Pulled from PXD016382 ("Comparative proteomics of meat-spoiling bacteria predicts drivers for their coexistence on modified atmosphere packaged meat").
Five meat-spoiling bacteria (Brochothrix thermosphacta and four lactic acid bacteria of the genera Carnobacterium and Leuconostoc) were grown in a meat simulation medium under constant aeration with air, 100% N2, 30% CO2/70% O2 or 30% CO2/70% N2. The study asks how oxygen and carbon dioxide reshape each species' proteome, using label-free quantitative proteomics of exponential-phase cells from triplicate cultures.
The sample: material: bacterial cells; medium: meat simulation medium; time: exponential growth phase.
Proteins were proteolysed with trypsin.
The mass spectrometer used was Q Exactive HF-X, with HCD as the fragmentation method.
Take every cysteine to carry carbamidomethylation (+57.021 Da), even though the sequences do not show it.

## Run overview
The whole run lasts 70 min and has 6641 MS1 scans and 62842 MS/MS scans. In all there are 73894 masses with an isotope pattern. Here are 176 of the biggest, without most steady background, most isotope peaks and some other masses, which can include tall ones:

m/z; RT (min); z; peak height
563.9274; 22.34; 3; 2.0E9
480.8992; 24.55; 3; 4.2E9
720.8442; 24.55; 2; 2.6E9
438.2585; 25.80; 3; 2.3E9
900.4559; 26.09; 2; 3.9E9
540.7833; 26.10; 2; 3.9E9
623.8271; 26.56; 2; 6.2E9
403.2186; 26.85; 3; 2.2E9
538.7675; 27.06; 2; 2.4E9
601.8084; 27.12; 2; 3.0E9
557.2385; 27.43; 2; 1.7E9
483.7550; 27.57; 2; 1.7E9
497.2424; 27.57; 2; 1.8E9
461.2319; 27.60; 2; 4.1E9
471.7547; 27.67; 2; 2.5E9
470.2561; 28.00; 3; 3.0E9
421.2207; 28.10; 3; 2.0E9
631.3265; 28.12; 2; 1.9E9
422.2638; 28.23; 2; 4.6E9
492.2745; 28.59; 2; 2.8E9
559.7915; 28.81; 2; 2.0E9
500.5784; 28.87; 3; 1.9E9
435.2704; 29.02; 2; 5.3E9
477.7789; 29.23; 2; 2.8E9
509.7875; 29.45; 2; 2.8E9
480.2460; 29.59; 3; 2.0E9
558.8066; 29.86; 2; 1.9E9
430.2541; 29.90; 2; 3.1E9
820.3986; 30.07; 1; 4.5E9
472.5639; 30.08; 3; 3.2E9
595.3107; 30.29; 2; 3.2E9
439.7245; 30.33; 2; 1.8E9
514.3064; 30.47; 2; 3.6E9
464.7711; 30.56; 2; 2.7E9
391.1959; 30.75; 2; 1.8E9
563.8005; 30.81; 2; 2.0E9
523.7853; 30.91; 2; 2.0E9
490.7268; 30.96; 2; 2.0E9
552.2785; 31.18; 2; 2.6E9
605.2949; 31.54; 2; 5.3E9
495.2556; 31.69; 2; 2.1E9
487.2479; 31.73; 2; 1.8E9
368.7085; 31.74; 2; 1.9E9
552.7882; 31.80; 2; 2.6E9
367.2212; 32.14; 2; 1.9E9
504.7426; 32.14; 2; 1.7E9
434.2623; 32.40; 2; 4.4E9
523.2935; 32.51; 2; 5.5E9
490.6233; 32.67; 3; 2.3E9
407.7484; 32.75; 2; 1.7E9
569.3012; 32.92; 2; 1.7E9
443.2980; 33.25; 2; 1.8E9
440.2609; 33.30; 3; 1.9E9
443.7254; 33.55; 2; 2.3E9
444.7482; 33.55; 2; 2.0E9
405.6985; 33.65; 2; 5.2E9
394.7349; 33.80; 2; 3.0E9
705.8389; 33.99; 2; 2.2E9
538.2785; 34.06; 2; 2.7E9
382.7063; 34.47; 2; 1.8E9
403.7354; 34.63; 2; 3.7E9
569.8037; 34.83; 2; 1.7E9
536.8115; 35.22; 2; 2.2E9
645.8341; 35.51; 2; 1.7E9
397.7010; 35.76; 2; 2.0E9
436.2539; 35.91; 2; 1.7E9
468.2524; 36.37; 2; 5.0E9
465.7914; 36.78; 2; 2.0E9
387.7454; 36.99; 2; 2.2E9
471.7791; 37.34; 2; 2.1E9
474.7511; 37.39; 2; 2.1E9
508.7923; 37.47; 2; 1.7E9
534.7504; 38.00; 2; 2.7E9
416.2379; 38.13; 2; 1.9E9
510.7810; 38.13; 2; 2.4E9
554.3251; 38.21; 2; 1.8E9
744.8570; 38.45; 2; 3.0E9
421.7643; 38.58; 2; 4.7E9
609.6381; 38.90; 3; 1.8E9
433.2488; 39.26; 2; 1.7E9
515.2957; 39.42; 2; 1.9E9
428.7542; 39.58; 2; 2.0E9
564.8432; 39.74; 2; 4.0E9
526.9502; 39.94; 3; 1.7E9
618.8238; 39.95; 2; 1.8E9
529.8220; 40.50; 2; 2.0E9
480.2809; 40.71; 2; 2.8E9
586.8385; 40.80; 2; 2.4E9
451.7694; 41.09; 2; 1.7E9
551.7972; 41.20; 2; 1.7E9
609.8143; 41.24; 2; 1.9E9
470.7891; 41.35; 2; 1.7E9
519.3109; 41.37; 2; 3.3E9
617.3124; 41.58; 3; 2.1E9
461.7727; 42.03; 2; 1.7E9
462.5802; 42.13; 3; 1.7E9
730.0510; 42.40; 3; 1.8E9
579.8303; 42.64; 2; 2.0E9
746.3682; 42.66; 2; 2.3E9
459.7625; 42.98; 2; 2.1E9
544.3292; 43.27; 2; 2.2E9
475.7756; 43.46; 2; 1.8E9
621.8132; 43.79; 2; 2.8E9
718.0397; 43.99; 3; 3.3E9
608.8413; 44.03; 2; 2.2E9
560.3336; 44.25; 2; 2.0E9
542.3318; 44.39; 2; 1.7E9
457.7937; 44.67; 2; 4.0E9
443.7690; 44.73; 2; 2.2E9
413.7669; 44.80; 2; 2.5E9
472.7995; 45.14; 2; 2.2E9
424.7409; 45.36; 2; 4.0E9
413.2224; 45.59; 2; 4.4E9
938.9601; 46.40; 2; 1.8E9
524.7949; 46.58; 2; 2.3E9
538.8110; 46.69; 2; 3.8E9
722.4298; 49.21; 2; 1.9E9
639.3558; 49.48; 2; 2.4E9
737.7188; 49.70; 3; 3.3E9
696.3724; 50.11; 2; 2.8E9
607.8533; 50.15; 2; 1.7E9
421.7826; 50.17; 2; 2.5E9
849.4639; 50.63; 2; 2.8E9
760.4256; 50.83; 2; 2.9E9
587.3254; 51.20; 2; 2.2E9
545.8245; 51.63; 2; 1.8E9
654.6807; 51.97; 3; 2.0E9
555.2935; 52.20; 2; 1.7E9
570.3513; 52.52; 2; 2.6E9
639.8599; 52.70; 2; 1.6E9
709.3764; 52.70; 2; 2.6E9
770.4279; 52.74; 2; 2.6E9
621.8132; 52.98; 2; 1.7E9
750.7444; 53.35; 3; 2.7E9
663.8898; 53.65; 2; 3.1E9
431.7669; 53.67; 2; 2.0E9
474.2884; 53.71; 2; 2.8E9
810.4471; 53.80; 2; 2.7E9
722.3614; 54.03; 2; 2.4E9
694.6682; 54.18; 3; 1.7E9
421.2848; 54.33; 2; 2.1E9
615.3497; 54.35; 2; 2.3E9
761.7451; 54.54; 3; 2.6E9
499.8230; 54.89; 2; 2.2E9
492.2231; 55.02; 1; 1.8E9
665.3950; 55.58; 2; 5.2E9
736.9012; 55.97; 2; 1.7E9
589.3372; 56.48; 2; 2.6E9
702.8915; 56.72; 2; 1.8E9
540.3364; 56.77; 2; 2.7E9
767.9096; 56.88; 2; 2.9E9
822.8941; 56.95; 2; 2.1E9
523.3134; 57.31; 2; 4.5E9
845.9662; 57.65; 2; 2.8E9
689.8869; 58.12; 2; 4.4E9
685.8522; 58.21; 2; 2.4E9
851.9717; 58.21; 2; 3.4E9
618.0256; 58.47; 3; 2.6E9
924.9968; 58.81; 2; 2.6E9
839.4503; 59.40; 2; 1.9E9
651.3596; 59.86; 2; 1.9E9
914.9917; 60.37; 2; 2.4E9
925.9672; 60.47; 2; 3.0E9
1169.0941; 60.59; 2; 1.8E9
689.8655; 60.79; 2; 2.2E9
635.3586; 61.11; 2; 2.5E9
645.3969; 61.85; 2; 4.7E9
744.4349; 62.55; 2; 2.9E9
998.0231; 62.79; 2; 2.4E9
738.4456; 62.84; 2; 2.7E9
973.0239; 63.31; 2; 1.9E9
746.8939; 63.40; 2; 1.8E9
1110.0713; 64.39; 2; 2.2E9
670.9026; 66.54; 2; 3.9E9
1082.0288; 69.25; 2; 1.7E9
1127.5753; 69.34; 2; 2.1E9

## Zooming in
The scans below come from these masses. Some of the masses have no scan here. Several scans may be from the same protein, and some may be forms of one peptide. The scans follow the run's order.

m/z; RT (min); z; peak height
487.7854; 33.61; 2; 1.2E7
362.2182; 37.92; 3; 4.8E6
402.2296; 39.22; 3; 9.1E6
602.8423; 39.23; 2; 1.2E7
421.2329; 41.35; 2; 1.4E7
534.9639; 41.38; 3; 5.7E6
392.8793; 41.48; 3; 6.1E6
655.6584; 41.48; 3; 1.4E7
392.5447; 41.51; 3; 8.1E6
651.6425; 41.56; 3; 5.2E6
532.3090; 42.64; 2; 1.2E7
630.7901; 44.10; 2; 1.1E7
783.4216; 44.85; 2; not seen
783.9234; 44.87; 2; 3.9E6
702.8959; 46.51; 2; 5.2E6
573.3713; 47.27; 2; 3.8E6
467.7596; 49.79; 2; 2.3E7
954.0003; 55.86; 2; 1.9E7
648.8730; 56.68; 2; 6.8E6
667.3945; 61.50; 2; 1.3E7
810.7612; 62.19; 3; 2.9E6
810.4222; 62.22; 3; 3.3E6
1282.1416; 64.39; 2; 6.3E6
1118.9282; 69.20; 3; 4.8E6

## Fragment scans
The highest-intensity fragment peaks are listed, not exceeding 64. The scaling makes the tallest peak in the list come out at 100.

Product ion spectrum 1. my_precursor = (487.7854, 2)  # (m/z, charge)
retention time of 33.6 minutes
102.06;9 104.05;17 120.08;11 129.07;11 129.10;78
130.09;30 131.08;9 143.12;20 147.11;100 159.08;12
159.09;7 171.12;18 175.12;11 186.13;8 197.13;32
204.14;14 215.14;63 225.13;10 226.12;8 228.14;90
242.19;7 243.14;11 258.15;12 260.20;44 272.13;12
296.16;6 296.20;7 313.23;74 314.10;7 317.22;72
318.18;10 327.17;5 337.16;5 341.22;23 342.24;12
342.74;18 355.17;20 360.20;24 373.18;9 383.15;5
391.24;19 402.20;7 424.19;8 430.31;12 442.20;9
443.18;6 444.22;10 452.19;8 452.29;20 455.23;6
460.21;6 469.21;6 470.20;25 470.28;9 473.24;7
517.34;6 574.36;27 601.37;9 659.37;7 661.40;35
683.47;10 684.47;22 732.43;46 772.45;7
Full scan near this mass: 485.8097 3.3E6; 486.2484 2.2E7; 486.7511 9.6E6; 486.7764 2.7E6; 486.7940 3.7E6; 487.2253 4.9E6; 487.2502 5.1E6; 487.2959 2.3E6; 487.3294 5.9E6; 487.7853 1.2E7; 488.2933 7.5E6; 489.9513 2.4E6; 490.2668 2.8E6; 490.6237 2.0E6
Best hit: EIASGSAVIK
Estimated confidence: 99%
Explained peaks: a1 (102.06), y1-H2O (129.10), y1-NH3 (130.09), y1 (147.11), a2 (215.14), b2-H2O (225.13), y2-H2O (242.19), b2 (243.14), internal SAV (258.15), y2 (260.20), b3-H2O (296.16), y4 (430.31), y5 (517.34), y6 (574.36), y7 (661.40), y8 (732.43)

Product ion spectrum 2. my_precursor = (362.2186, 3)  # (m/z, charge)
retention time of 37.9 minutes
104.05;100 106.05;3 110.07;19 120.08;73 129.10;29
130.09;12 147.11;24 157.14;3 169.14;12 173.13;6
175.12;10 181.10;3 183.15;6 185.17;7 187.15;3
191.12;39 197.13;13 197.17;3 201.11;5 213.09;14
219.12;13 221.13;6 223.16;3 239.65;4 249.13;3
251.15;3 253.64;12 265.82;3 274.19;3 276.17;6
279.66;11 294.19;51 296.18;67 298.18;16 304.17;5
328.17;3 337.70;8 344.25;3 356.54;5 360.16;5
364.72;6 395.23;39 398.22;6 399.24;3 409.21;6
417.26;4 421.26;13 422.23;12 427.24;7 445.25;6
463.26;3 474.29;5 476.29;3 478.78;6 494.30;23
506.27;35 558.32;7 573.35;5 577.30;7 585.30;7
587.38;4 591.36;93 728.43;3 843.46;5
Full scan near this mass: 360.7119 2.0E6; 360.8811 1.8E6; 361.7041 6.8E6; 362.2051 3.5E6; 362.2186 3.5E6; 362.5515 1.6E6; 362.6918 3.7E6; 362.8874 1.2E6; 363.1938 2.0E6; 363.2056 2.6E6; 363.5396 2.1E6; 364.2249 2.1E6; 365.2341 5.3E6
Best hit: KLN[Deamidated]GLHFVR
Estimated confidence: 90%
Explained peaks: H immonium (110.07), F immonium (120.08), y1 (175.12), y2 (274.19), y4++ (279.66), precursor-NH3+++ (356.54), y6++ (364.72), y3 (421.26), y7++ (422.23), y8++ (478.78), y4 (558.32), y6 (728.43), y7 (843.46)

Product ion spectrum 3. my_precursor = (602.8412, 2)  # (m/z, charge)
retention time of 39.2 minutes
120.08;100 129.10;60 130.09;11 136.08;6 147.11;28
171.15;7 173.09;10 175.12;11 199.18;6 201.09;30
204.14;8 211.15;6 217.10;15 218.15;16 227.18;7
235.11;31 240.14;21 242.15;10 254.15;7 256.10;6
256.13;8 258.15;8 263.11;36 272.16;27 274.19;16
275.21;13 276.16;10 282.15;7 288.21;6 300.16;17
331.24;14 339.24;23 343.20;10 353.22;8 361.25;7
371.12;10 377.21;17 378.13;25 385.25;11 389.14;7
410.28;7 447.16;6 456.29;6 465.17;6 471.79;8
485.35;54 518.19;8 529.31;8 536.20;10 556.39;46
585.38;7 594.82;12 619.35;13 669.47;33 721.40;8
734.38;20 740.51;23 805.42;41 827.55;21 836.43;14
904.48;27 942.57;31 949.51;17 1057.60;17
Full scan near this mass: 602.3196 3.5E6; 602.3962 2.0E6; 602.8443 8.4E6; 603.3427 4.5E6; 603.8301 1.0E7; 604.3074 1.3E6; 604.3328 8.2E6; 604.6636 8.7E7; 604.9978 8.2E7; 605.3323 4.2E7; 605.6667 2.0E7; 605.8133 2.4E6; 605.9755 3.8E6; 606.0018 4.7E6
Best hit: FDDSAIAPLKK
Estimated confidence: 99%
Explained peaks: F immonium (120.08), y1-H2O (129.10), y1-NH3 (130.09), y1 (147.11), internal PL (211.15), a2 (235.11), internal SAI-H2O (254.15), b2 (263.11), internal SAI (272.16), y2 (275.21), internal PLK (339.24), internal SAIA (343.20), internal AIAP (353.22), b3 (378.13), internal DDSA (389.14), internal APLK (410.28), b4-H2O (447.16), b4 (465.17), y9++ (471.79), y4 (485.35), b5-H2O (518.19), y10++ (529.31), b5 (536.20), y5 (556.39), y6 (669.47), y7 (740.51), y8 (827.55), y9 (942.57), y10 (1057.60)
Likely co-fragmented peptide: EAVVADTLETR (2+, m/z 602.32): y1 (175.12), b2 (201.09), b3 (300.16), y5 (619.35), y6 (734.38), y7 (805.42), y8 (904.48)

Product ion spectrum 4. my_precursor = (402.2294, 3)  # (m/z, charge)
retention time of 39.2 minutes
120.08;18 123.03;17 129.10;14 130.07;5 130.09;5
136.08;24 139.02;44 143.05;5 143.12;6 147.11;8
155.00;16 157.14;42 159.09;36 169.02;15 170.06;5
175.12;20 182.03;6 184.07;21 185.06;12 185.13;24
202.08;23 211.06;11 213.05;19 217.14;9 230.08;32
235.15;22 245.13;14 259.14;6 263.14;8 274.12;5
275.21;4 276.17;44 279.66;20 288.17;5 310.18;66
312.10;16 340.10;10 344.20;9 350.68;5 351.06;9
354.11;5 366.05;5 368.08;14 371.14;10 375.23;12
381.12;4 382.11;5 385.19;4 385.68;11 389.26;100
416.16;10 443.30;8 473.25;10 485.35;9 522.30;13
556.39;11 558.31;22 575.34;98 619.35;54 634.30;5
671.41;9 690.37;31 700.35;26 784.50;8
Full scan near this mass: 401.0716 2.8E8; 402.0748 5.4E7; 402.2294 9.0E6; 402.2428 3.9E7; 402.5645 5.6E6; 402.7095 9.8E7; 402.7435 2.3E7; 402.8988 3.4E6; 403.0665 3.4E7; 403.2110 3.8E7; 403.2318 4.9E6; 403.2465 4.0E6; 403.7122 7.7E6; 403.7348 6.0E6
Same neutral mass as scan 3, in a different charge state and at about the same time. The peaks in common include that scan's y1, y2, y4 and y5.
Best hit: FDDSAIAPLKK
Estimated confidence: 90%
Explained peaks: F immonium (120.08), y1-NH3 (130.09), y1 (147.11), y2 (275.21), y4 (485.35), y5 (556.39)

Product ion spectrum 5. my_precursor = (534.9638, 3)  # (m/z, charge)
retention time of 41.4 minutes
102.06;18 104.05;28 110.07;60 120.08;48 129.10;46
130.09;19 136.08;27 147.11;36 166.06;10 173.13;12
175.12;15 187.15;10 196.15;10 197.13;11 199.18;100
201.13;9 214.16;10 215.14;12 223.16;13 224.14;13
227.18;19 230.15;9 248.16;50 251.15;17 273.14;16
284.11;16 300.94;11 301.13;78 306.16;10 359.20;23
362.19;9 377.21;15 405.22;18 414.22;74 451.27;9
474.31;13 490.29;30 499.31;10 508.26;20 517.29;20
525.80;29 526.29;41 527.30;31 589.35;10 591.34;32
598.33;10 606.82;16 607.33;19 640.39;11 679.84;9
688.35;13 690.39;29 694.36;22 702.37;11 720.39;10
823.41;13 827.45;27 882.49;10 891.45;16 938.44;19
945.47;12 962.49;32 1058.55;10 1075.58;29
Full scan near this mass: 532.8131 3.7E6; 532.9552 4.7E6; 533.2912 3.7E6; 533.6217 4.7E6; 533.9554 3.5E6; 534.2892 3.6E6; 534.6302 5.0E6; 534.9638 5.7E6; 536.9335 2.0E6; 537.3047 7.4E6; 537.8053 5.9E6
Best hit: LIYHIAGNETLETK picked at isotope +1
Estimated confidence: 99%
Explained peaks: E immonium (102.06), H immonium (110.07), y1-H2O (129.10), y1-NH3 (130.09), Y immonium (136.08), y1 (147.11), internal TL-CO (187.15), internal TL-H2O (197.13), a2 (199.18), internal TL (215.14), internal HI-CO (223.16), b2 (227.18), y2-H2O (230.15), y2 (248.16), internal HI (251.15), internal YH-CO (273.14), internal YH (301.13), y3-H2O (359.20), y3 (377.21), internal IYH (414.22), y4 (490.29), b4 (527.30), y5 (591.34), y11++ (606.82), y11++ isotope (607.33), b5 (640.39), y12-NH3++ (679.84), y12++ (688.35), y6-H2O (702.37), y6 (720.39), b8 (882.49), y8 (891.45), y9-NH3 (945.47), y9 (962.49), y10-NH3 (1058.55), y10 (1075.58)

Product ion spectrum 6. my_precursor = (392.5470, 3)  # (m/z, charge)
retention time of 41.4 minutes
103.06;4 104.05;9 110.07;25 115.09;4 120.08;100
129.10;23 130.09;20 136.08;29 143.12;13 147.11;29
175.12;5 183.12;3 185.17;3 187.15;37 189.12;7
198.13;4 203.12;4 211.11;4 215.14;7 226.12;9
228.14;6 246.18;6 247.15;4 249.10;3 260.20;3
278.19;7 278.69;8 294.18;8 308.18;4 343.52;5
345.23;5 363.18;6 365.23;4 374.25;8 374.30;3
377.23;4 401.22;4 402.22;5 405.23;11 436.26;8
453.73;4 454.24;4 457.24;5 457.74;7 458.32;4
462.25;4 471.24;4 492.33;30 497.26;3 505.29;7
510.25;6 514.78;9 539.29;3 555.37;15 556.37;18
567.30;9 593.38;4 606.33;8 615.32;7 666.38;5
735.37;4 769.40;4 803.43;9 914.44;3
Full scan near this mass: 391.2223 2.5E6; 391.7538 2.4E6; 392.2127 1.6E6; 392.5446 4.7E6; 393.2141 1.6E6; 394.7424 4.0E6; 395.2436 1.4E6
Best hit: FPQHVMAAFK
Estimated confidence: 90%
Explained peaks: M immonium (104.05), H immonium (110.07), F immonium (120.08), y1-H2O (129.10), y1-NH3 (130.09), y1 (147.11), y3++ (183.12), internal PQ-CO (198.13), internal PQ (226.12), y2 (294.18), y9+++ (343.52), internal PQH (363.18), y3 (365.23), y7++ (402.22), y4 (436.26), y8-NH3++ (457.74), internal PQHV (462.25), b4 (510.25), y9++ (514.78), y5 (567.30), y6 (666.38), y7 (803.43)

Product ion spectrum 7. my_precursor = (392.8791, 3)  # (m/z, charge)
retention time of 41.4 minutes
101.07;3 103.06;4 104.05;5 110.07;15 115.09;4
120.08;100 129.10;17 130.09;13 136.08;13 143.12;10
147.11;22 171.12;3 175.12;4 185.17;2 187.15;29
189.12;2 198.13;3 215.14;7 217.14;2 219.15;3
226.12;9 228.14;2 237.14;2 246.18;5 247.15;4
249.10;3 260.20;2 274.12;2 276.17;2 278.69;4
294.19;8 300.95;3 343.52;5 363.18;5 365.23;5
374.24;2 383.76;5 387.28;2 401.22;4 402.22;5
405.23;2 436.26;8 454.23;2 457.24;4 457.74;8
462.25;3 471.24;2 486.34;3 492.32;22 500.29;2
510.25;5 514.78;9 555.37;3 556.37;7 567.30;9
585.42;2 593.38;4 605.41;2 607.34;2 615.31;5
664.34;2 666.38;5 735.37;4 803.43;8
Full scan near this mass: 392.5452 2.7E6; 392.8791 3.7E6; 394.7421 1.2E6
Best hit: FPQHVMAAFK picked at isotope +1
Estimated confidence: 99%
Explained peaks: Q immonium (101.07), M immonium (104.05), H immonium (110.07), F immonium (120.08), y1-H2O (129.10), y1-NH3 (130.09), y1 (147.11), internal PQ-CO (198.13), a2 (217.14), internal PQ (226.12), internal HV (237.14), internal MAA (274.12), y2-H2O (276.17), y2 (294.19), y9+++ (343.52), internal PQH (363.18), y3 (365.23), y7++ (402.22), y4 (436.26), y8-NH3++ (457.74), internal PQHV (462.25), b4 (510.25), y9++ (514.78), y5 (567.30), internal PQHVMA (664.34), y6 (666.38), y7 (803.43)

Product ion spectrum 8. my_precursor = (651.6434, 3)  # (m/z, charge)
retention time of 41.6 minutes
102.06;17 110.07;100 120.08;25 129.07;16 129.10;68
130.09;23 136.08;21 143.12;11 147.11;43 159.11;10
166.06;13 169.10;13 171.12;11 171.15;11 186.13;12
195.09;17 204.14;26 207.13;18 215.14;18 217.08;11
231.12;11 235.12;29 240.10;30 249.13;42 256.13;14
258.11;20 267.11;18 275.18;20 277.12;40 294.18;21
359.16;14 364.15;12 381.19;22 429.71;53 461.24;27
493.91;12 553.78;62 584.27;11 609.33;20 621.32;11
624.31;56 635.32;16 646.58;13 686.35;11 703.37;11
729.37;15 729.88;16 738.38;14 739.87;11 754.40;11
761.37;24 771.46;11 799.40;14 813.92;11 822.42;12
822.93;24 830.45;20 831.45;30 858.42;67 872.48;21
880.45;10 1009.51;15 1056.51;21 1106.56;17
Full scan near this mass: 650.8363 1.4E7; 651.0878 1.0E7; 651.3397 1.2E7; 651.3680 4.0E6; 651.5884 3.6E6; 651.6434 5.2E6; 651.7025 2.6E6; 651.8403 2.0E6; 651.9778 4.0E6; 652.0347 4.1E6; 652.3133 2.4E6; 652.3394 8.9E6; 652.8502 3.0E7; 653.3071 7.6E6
Best hit: EQLSEFYGAEASEHEVK
Estimated confidence: 90%
Explained peaks: a1 (102.06), H immonium (110.07), F immonium (120.08), y1-NH3 (130.09), Y immonium (136.08), y1 (147.11), b2-H2O (240.10), b2 (258.11), y5-NH3 (624.31), y7 (799.40), y10 (1056.51)

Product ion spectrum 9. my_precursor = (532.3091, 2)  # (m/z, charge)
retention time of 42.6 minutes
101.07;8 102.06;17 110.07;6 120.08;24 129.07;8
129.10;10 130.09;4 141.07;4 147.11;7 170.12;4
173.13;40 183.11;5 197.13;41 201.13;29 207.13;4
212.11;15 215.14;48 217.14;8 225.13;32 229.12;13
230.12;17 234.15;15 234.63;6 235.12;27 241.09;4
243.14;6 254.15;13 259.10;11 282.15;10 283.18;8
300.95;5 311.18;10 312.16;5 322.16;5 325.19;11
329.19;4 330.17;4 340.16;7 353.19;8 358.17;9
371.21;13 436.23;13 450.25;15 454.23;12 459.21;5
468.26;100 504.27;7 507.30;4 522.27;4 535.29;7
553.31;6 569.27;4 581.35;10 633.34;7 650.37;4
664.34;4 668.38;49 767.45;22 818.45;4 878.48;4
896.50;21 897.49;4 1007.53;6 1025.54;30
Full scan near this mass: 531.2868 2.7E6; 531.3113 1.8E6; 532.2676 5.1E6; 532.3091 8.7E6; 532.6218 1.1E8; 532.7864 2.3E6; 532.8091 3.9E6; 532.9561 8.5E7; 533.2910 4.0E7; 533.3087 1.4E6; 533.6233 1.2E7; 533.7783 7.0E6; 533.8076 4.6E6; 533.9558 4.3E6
Best hit: FGLIHYVSK
Estimated confidence: 90%
Explained peaks: H immonium (110.07), F immonium (120.08), y1-NH3 (130.09), y1 (147.11), y2 (234.15), y8-NH3++ (450.25), y5 (633.34)

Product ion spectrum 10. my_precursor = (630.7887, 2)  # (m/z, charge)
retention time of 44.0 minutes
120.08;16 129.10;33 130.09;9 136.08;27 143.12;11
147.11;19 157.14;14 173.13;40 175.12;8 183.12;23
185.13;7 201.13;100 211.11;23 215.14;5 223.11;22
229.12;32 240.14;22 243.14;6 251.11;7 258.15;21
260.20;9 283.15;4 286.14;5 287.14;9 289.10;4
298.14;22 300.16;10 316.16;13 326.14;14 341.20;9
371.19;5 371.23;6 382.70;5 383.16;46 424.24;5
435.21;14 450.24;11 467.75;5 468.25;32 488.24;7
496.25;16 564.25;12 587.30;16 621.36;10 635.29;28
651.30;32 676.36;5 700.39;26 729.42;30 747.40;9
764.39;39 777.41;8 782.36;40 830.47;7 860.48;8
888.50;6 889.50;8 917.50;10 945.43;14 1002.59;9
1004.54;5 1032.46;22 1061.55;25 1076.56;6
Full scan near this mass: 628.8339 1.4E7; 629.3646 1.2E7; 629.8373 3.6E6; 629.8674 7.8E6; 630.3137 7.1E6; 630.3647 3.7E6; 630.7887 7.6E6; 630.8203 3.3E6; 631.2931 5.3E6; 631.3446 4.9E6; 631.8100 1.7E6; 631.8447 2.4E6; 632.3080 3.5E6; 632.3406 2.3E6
Best hit: DLSYFAECQK
Estimated confidence: 99%
Explained peaks: F immonium (120.08), y1-H2O (129.10), y1-NH3 (130.09), Y immonium (136.08), y1 (147.11), a2 (201.13), b2-H2O (211.11), internal SY-CO (223.11), b2 (229.12), internal SY (251.11), y2-NH3 (258.15), internal CQ (289.10), b3-H2O (298.14), b3 (316.16), y3 (435.21), y4 (564.25), y5 (635.29), y6 (782.36), y7 (945.43), y8 (1032.46)
Likely co-fragmented peptide: SLGSSTPINMVR (2+, m/z 631.34): y1 (175.12), y6 (729.42), y7 (830.47), y8 (917.50), y9 (1004.54), y10 (1061.55)

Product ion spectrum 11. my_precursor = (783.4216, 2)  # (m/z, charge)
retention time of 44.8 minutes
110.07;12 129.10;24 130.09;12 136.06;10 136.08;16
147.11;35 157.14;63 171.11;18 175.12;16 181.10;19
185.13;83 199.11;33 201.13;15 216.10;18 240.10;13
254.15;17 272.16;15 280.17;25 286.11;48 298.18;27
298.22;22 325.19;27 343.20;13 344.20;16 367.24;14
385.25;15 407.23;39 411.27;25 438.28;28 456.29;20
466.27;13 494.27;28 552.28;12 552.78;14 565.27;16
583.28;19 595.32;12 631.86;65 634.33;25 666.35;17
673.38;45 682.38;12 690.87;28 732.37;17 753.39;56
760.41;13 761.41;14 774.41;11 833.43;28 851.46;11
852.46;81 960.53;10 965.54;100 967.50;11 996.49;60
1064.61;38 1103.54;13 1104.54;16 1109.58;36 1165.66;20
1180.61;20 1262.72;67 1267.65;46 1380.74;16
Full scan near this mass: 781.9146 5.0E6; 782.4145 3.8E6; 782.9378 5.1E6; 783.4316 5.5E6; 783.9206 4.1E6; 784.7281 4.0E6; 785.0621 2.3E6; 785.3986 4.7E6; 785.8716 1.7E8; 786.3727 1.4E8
Best hit: DSTPTVIVSTASPYK
Estimated confidence: 90%
Explained peaks: y1-H2O (129.10), y1-NH3 (130.09), Y immonium (136.08), y1 (147.11), internal TP-CO (171.11), internal TP-H2O (181.10), internal TP (199.11), internal TV (201.13), internal PTV-H2O (280.17), b3-H2O (286.11), internal PTV (298.18), y3 (407.23), internal PTVI (411.27), y4 (494.27), b6-H2O (583.28), y12++ (631.86), y6 (666.35), y13-H2O++ (673.38), y13++ (682.38), y7 (753.39), precursor-H2O++ (774.41), y8 (852.46), y9 (965.54), y10 (1064.61), y11 (1165.66), y12 (1262.72)
Likely co-fragmented peptide: AIISAIYTHEGYVK (2+, m/z 782.93): b2 (185.13), b3 (298.22), b4 (385.25), b5 (456.29), y4 (466.27), y5 (595.32), y6 (732.37), y7 (833.43), y8 (996.49), y9 (1109.58), y10 (1180.61), y11 (1267.65), y12 (1380.74)

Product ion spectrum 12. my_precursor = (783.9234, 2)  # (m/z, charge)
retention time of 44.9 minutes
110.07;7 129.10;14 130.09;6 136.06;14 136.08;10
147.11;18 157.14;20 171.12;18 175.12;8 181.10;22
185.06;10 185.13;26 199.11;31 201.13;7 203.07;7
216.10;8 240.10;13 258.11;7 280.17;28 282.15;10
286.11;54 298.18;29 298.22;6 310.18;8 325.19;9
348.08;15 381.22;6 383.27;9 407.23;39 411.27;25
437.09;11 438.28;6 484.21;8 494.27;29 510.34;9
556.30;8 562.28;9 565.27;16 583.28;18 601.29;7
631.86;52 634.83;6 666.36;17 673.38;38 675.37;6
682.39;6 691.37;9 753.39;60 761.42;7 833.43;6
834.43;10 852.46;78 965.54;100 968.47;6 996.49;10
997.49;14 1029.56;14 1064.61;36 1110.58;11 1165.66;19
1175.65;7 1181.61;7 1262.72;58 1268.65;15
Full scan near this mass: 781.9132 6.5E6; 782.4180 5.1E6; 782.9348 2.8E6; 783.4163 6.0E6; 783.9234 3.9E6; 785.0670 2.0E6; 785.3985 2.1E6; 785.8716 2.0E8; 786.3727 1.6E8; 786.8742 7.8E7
Best hit: DSTPTVIVSTASPYK picked at isotope +1
Estimated confidence: 99%
Explained peaks: y1-H2O (129.10), y1-NH3 (130.09), Y immonium (136.08), y1 (147.11), internal TP-CO (171.12), internal TP-H2O (181.10), b2-H2O (185.06), internal TP (199.11), internal TV (201.13), b2 (203.07), internal PTV-H2O (280.17), b3-H2O (286.11), internal PTV (298.18), y2 (310.18), y3 (407.23), internal PTVI (411.27), b5-H2O (484.21), y4 (494.27), internal PTVIV (510.34), b6-H2O (583.28), b6 (601.29), y12++ (631.86), y6 (666.36), y13-H2O++ (673.38), y13++ (682.39), y7 (753.39), y8 (852.46), y9 (965.54), y10 (1064.61), y11 (1165.66), y12 (1262.72)

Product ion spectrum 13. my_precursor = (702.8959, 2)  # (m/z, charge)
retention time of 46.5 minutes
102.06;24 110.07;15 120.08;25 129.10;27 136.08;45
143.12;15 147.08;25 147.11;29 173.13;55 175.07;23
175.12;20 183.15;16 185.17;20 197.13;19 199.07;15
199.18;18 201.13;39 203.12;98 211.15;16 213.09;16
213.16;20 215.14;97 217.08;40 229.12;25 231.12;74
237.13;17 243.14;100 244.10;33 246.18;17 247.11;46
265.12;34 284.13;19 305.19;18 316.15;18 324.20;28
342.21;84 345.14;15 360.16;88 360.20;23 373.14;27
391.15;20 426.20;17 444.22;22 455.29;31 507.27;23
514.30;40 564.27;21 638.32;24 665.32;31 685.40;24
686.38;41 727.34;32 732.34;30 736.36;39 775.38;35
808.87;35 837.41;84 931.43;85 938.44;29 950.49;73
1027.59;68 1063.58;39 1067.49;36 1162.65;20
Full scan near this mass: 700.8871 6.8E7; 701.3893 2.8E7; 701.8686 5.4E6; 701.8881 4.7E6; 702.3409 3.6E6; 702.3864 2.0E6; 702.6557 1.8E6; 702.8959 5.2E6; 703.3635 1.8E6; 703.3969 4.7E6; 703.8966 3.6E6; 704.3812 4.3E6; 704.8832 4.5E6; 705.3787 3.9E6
Best hit: EIVILTATSGDTGK
Estimated confidence: 99%
Explained peaks: a1 (102.06), y1-H2O (129.10), y1 (147.11), a2 (215.14), b2 (243.14), y3 (305.19), b3-H2O (324.20), b3 (342.21), b4 (455.29), y6 (564.27), y7 (665.32), y8 (736.36), y9 (837.41), y10 (950.49), y11 (1063.58), y12 (1162.65)

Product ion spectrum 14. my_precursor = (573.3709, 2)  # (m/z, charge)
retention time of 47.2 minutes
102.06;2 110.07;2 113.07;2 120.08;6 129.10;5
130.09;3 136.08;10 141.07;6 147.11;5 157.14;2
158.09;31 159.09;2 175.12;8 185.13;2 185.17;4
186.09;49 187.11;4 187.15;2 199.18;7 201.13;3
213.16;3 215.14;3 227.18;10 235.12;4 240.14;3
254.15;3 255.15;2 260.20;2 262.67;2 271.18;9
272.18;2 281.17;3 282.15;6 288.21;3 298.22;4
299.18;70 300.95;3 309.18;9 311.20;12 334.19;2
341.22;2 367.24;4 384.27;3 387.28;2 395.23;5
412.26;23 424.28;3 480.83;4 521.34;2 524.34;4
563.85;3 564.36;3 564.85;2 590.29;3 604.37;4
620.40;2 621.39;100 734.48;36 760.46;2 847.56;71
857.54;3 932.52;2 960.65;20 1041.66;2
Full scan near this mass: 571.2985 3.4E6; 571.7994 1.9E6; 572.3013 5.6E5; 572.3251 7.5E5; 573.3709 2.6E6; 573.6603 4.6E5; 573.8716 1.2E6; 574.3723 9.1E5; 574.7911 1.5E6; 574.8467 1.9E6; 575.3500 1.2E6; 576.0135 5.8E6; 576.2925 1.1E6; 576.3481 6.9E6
Best hit: no reliable match

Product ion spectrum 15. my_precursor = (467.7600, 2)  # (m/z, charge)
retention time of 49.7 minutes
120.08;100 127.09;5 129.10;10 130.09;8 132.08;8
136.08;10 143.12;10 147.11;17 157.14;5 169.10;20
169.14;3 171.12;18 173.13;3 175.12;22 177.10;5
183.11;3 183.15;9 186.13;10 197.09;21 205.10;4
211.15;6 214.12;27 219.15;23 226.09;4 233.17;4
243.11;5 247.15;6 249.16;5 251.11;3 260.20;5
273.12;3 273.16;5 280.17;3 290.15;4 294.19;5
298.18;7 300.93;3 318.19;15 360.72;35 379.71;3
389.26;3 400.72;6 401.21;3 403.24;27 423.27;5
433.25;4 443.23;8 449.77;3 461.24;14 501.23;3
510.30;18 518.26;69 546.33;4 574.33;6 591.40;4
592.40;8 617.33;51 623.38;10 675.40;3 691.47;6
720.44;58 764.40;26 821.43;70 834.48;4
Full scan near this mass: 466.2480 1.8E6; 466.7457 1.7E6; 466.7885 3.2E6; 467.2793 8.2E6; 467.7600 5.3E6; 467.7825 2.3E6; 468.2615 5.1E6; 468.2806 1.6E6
Best hit: LGFVDLDR
Estimated confidence: 99%
Explained peaks: F immonium (120.08), a2 (143.12), b2 (171.12), y1 (175.12), internal GF-CO (177.10), internal GF (205.10), internal FV-CO (219.15), internal FV (247.15), y2-NH3 (273.12), y2 (290.15), b3 (318.19), y3 (403.24), y4-NH3 (501.23), y4 (518.26), y5 (617.33), y6 (764.40), y7 (821.43)
Likely co-fragmented peptide: VNPLSYIK (2+, m/z 467.28): y1 (147.11), b2 (214.12), y2 (260.20), y3 (423.27), y4 (510.30), y5 (623.38), y6 (720.44), y7 (834.48)

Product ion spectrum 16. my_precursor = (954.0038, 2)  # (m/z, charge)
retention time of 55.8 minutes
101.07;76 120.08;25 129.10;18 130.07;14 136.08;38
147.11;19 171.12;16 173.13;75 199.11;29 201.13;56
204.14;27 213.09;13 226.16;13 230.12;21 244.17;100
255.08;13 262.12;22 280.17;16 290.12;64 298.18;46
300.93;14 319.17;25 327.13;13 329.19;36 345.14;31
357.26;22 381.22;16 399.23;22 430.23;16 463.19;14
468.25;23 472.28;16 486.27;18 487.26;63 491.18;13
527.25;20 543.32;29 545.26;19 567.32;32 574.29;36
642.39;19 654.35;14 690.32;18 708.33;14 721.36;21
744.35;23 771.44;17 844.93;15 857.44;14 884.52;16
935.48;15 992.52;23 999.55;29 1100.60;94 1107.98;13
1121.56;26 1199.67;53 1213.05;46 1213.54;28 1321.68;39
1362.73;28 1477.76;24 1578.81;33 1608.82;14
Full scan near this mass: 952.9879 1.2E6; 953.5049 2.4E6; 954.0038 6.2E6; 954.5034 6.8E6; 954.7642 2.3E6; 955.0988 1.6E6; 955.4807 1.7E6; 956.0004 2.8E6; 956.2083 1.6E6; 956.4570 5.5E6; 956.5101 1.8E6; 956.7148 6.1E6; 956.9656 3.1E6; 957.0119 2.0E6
Best hit: SLQTDYVTDLEVADIPK
Estimated confidence: 99%
Explained peaks: Q immonium (101.07), y1-H2O (129.10), Y immonium (136.08), y1 (147.11), internal VA (171.12), a2 (173.13), b2 (201.13), y2-H2O (226.16), internal QT (230.12), y2 (244.17), internal QTD-H2O (327.13), b3 (329.19), internal QTD (345.14), y3 (357.26), b4 (430.23), y4 (472.28), b5-H2O (527.25), y5 (543.32), b5 (545.26), y6 (642.39), b6-H2O (690.32), b6 (708.33), y7 (771.44), y15-H2O++ (844.93), y8 (884.52), y9 (999.55), y10 (1100.60), y11 (1199.67), y12 (1362.73), y13 (1477.76), y14 (1578.81)

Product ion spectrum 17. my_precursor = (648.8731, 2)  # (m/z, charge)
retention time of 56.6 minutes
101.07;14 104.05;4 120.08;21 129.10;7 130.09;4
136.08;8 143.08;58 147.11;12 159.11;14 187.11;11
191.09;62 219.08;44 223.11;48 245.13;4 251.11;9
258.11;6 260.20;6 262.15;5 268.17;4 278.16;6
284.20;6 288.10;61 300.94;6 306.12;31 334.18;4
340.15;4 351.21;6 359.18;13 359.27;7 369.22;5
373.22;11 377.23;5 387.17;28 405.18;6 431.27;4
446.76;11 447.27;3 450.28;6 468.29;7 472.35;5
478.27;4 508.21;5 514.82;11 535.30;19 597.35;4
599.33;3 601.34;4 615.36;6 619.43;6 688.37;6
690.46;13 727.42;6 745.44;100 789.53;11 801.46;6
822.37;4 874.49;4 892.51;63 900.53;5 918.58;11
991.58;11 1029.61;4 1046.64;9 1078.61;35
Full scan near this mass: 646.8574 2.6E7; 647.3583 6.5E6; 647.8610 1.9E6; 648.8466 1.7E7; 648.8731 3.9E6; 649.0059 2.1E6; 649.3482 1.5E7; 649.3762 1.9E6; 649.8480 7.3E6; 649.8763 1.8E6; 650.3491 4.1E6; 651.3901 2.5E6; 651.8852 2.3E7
Best hit: SYQEVAFIVLK
Estimated confidence: 99%
Explained peaks: Q immonium (101.07), F immonium (120.08), y1-H2O (129.10), y1-NH3 (130.09), Y immonium (136.08), y1 (147.11), a2 (223.11), b2 (251.11), y2 (260.20), y3 (359.27), internal VAFI (431.27), y4 (472.35), b4 (508.21), y9-H2O++ (514.82), y5 (619.43), y6 (690.46), y7 (789.53), y8 (918.58), y9-NH3 (1029.61), y9 (1046.64)
Likely co-fragmented peptide: SMSVFPIGTVMK (2+, m/z 648.85): b2 (219.08), y2 (278.16), b3 (306.12), b4 (405.18), y4 (478.27), y5 (535.30), y7 (745.44), y8 (892.51), y9 (991.58), y10 (1078.61)

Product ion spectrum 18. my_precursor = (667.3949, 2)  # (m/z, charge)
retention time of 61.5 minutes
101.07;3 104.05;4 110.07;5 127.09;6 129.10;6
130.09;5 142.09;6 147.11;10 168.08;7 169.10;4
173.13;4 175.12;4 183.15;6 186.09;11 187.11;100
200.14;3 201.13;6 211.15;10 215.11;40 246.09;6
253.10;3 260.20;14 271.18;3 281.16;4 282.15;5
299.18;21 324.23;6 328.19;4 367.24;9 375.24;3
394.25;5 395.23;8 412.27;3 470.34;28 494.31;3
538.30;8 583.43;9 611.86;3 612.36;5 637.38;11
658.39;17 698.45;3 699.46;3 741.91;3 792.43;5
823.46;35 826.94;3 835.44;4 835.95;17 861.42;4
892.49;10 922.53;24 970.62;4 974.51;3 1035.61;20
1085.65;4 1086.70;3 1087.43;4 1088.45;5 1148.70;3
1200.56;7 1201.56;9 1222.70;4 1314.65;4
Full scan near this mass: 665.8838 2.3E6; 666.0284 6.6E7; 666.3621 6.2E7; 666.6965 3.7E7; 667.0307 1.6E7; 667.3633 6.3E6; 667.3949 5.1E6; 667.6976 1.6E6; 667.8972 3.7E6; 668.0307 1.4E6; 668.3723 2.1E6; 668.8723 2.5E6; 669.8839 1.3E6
Best hit: QGIIVWVYSLR
Estimated confidence: 99%
Explained peaks: a1 (101.07), b2-H2O (168.08), y1 (175.12), b2 (186.09), a3 (271.18), b3-H2O (281.16), b3-NH3 (282.15), b3 (299.18), y3 (375.24), b4-H2O (394.25), b4-NH3 (395.23), b4 (412.27), b5-NH3 (494.31), y4 (538.30), y5 (637.38), precursor-H2O++ (658.39), y6 (823.46), y7 (922.53), y8 (1035.61), y9 (1148.70)
Likely co-fragmented peptide: DVISTMQHDTGIDIPLLK (3+, m/z 666.03): y1 (147.11), b2 (215.11), y2 (260.20), b3 (328.19), y4 (470.34), y5 (583.43), y6 (698.45)

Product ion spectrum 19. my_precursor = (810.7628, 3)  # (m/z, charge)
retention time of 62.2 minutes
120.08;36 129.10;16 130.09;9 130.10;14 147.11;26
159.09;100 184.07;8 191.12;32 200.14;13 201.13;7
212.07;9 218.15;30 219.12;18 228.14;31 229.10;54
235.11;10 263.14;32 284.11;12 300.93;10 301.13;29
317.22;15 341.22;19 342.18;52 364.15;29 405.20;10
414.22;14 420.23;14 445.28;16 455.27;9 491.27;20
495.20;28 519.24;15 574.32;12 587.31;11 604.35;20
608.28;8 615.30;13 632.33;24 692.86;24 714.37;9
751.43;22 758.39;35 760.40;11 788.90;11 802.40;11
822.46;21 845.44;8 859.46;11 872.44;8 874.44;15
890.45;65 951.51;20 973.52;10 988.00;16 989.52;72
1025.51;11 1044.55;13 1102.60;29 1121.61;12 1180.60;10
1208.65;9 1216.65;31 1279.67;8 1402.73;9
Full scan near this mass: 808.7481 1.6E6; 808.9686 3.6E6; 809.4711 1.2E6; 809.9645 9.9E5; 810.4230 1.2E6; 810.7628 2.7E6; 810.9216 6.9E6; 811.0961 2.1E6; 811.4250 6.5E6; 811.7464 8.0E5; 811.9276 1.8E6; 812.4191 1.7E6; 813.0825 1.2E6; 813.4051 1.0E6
Best hit: NNIIPAHEANFSGLEAFIACIK picked at isotope +1
Estimated confidence: 99%
Explained peaks: F immonium (120.08), y1-H2O (129.10), y1-NH3 (130.09), y1 (147.11), b2-NH3 (212.07), b2 (229.10), internal NII (341.22), b3 (342.18), y3 (420.23), b4 (455.27), y4 (491.27), y6 (751.43), y7 (822.46), b8-NH3 (872.44), y8 (951.51), y18++ (988.00), y19++ (1044.55), y10 (1121.61), y11 (1208.65)

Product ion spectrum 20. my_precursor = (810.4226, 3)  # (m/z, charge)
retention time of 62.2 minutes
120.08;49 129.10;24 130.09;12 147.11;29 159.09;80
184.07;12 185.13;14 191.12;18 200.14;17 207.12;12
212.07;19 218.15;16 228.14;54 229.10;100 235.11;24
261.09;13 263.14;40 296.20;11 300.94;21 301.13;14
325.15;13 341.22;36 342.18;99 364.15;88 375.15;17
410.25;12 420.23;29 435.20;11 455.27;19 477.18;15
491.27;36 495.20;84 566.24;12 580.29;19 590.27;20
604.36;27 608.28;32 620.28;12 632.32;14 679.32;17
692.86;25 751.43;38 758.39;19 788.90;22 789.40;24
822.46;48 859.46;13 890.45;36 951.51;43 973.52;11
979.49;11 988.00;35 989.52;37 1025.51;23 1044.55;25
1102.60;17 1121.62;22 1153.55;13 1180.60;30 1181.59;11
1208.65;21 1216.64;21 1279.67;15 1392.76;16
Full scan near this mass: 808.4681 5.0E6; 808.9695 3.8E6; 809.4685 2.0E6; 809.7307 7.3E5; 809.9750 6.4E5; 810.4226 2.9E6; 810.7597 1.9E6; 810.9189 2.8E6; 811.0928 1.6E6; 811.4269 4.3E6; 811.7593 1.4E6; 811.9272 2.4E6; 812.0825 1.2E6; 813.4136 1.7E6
Best hit: NNIIPAHEANFSGLEAFIACIK
Estimated confidence: 99%
Explained peaks: F immonium (120.08), y1-H2O (129.10), y1-NH3 (130.09), y1 (147.11), b2-NH3 (212.07), b2 (229.10), b3-NH3 (325.15), internal NII (341.22), b3 (342.18), y3 (420.23), b4 (455.27), y4 (491.27), y5 (604.36), y6 (751.43), y7 (822.46), y8 (951.51), y18-NH3++ (979.49), y18++ (988.00), y19++ (1044.55), y10 (1121.62), y11 (1208.65)

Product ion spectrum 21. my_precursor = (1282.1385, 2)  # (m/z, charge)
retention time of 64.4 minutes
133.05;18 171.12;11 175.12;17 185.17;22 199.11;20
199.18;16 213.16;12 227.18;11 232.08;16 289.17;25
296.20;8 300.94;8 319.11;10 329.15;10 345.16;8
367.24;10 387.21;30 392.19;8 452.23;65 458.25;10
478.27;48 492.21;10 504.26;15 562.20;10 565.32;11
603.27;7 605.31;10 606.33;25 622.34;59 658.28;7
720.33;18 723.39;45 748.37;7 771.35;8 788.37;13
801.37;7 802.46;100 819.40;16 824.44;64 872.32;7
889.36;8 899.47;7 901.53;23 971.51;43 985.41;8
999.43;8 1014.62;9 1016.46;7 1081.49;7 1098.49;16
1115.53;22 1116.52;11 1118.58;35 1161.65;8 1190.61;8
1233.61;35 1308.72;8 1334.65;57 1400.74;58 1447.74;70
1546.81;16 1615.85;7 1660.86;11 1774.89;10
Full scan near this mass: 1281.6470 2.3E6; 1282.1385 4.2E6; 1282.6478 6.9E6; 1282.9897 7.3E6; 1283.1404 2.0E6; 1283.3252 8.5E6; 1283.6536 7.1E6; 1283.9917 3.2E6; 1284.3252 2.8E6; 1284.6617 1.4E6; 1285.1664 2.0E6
Best hit: LICASNENNVLTDFFTTGIYNR picked at isotope +1
Estimated confidence: 99%
Explained peaks: C(cam) immonium (133.05), internal GI (171.12), y1 (175.12), internal VL-CO (185.17), a2 (199.18), internal VL (213.16), b2 (227.18), internal CA (232.08), y2 (289.17), internal CAS (319.11), internal ICA (345.16), b3 (387.21), y3 (452.23), b4 (458.25), y4 (565.32), y5 (622.34), y6 (723.39), b7-NH3 (771.35), b7 (788.37), y7 (824.44), y8 (971.51), b9-NH3 (999.43), b9 (1016.46), b10-NH3 (1098.49), b10 (1115.53), y9 (1118.58), y10 (1233.61), y11 (1334.65), y12 (1447.74), y13 (1546.81), y14 (1660.86), y15 (1774.89)

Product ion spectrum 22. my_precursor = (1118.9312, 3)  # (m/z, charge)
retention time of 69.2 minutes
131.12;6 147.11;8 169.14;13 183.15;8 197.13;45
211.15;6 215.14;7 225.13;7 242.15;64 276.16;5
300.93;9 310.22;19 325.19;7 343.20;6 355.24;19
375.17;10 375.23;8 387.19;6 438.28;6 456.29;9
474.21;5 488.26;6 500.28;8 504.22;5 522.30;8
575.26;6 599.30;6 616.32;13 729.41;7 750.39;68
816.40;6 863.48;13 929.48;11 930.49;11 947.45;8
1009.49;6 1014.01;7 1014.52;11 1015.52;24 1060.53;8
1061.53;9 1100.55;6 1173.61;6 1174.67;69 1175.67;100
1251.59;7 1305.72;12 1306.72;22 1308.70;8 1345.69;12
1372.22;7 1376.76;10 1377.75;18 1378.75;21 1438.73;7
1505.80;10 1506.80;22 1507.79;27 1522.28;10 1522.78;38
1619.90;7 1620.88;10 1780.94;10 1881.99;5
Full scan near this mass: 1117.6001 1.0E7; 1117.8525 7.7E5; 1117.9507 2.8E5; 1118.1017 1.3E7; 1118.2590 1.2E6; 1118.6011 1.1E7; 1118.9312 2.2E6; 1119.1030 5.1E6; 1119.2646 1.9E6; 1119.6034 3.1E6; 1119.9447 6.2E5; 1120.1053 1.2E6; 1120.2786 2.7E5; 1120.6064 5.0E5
Best hit: VPIPASVTELFTAPILHDTVIESADMEETVK picked at isotope +2
Estimated confidence: 45%
Explained peaks: y1 (147.11), a2 (169.14), b2 (197.13), b3 (310.22), y18++ (1014.01), y18++ isotope (1014.52), y11 (1251.59), y28++ (1522.28), y28++ isotope (1522.78)

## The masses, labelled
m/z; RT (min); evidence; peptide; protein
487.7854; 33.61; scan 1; EIASGSAVIK; GNAT family N-acetyltransferase (A0AAW9JTX9)
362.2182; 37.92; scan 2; KLN[Deamidated]GLHFVR; UPF0298 protein RAK27_16820 (A0AAW9KDV8)
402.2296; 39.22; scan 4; FDDSAIAPLKK; thrC
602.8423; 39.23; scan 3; FDDSAIAPLKK; thrC
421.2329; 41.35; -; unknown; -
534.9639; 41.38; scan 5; LIYHIAGNETLETK picked at isotope +1; thrC
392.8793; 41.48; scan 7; FPQHVMAAFK picked at isotope +1; thrC
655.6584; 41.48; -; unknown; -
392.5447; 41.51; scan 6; FPQHVMAAFK; thrC
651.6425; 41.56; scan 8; EQLSEFYGAEASEHEVK; thrC
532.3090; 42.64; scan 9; FGLIHYVSK; UPF0298 protein RAK27_16820 (A0AAW9KDV8)
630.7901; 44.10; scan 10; DLSYFAECQK; GNAT family N-acetyltransferase (A0AAW9JTX9)
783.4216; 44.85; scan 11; DSTPTVIVSTASPYK; thrC
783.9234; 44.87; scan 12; DSTPTVIVSTASPYK picked at isotope +1; thrC
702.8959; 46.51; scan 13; EIVILTATSGDTGK; thrC
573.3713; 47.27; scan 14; unknown; -
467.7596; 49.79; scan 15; LGFVDLDR; GNAT family N-acetyltransferase (A0AAW9JTX9)
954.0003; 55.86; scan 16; SLQTDYVTDLEVADIPK; GNAT family N-acetyltransferase (A0AAW9JTX9)
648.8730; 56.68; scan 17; SYQEVAFIVLK; thrC
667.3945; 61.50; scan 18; QGIIVWVYSLR; UPF0298 protein RAK27_16820 (A0AAW9KDV8)
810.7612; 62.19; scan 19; NNIIPAHEANFSGLEAFIACIK picked at isotope +1; GNAT family N-acetyltransferase (A0AAW9JTX9)
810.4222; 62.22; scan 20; NNIIPAHEANFSGLEAFIACIK; GNAT family N-acetyltransferase (A0AAW9JTX9)
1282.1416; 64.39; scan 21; LICASNENNVLTDFFTTGIYNR picked at isotope +1; thrC
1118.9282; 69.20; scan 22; VPIPASVTELFTAPILHDTVIESADMEETVK picked at isotope +2 (only a guess); thrC, if the peptide is right

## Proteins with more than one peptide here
- Scans 1, 10, 15, 16, 19 and 20: 5 peptides of GNAT family N-acetyltransferase (RAK27_09925, A0AAW9JTX9). These scans cover residues 62-83, 111-120, 125-141, 163-172 and 246-253 of its 260 residues.
- Scans 2, 9 and 18: 3 peptides of UPF0298 protein RAK27_16820 (RAK27_16820, A0AAW9KDV8). These scans cover residues 9-19, 27-35 and 55-63 of its 111 residues.
- Scans 3, 4, 5, 6, 7, 8, 11, 12, 13, 17 and 21: 8 peptides of Threonine synthase (thrC, A0AAW9K2K4). These scans cover residues 51-61, 84-94, 135-148, 288-309, 332-345, 365-381 and 415-439 of its 497 residues. Scan 22 may belong here too.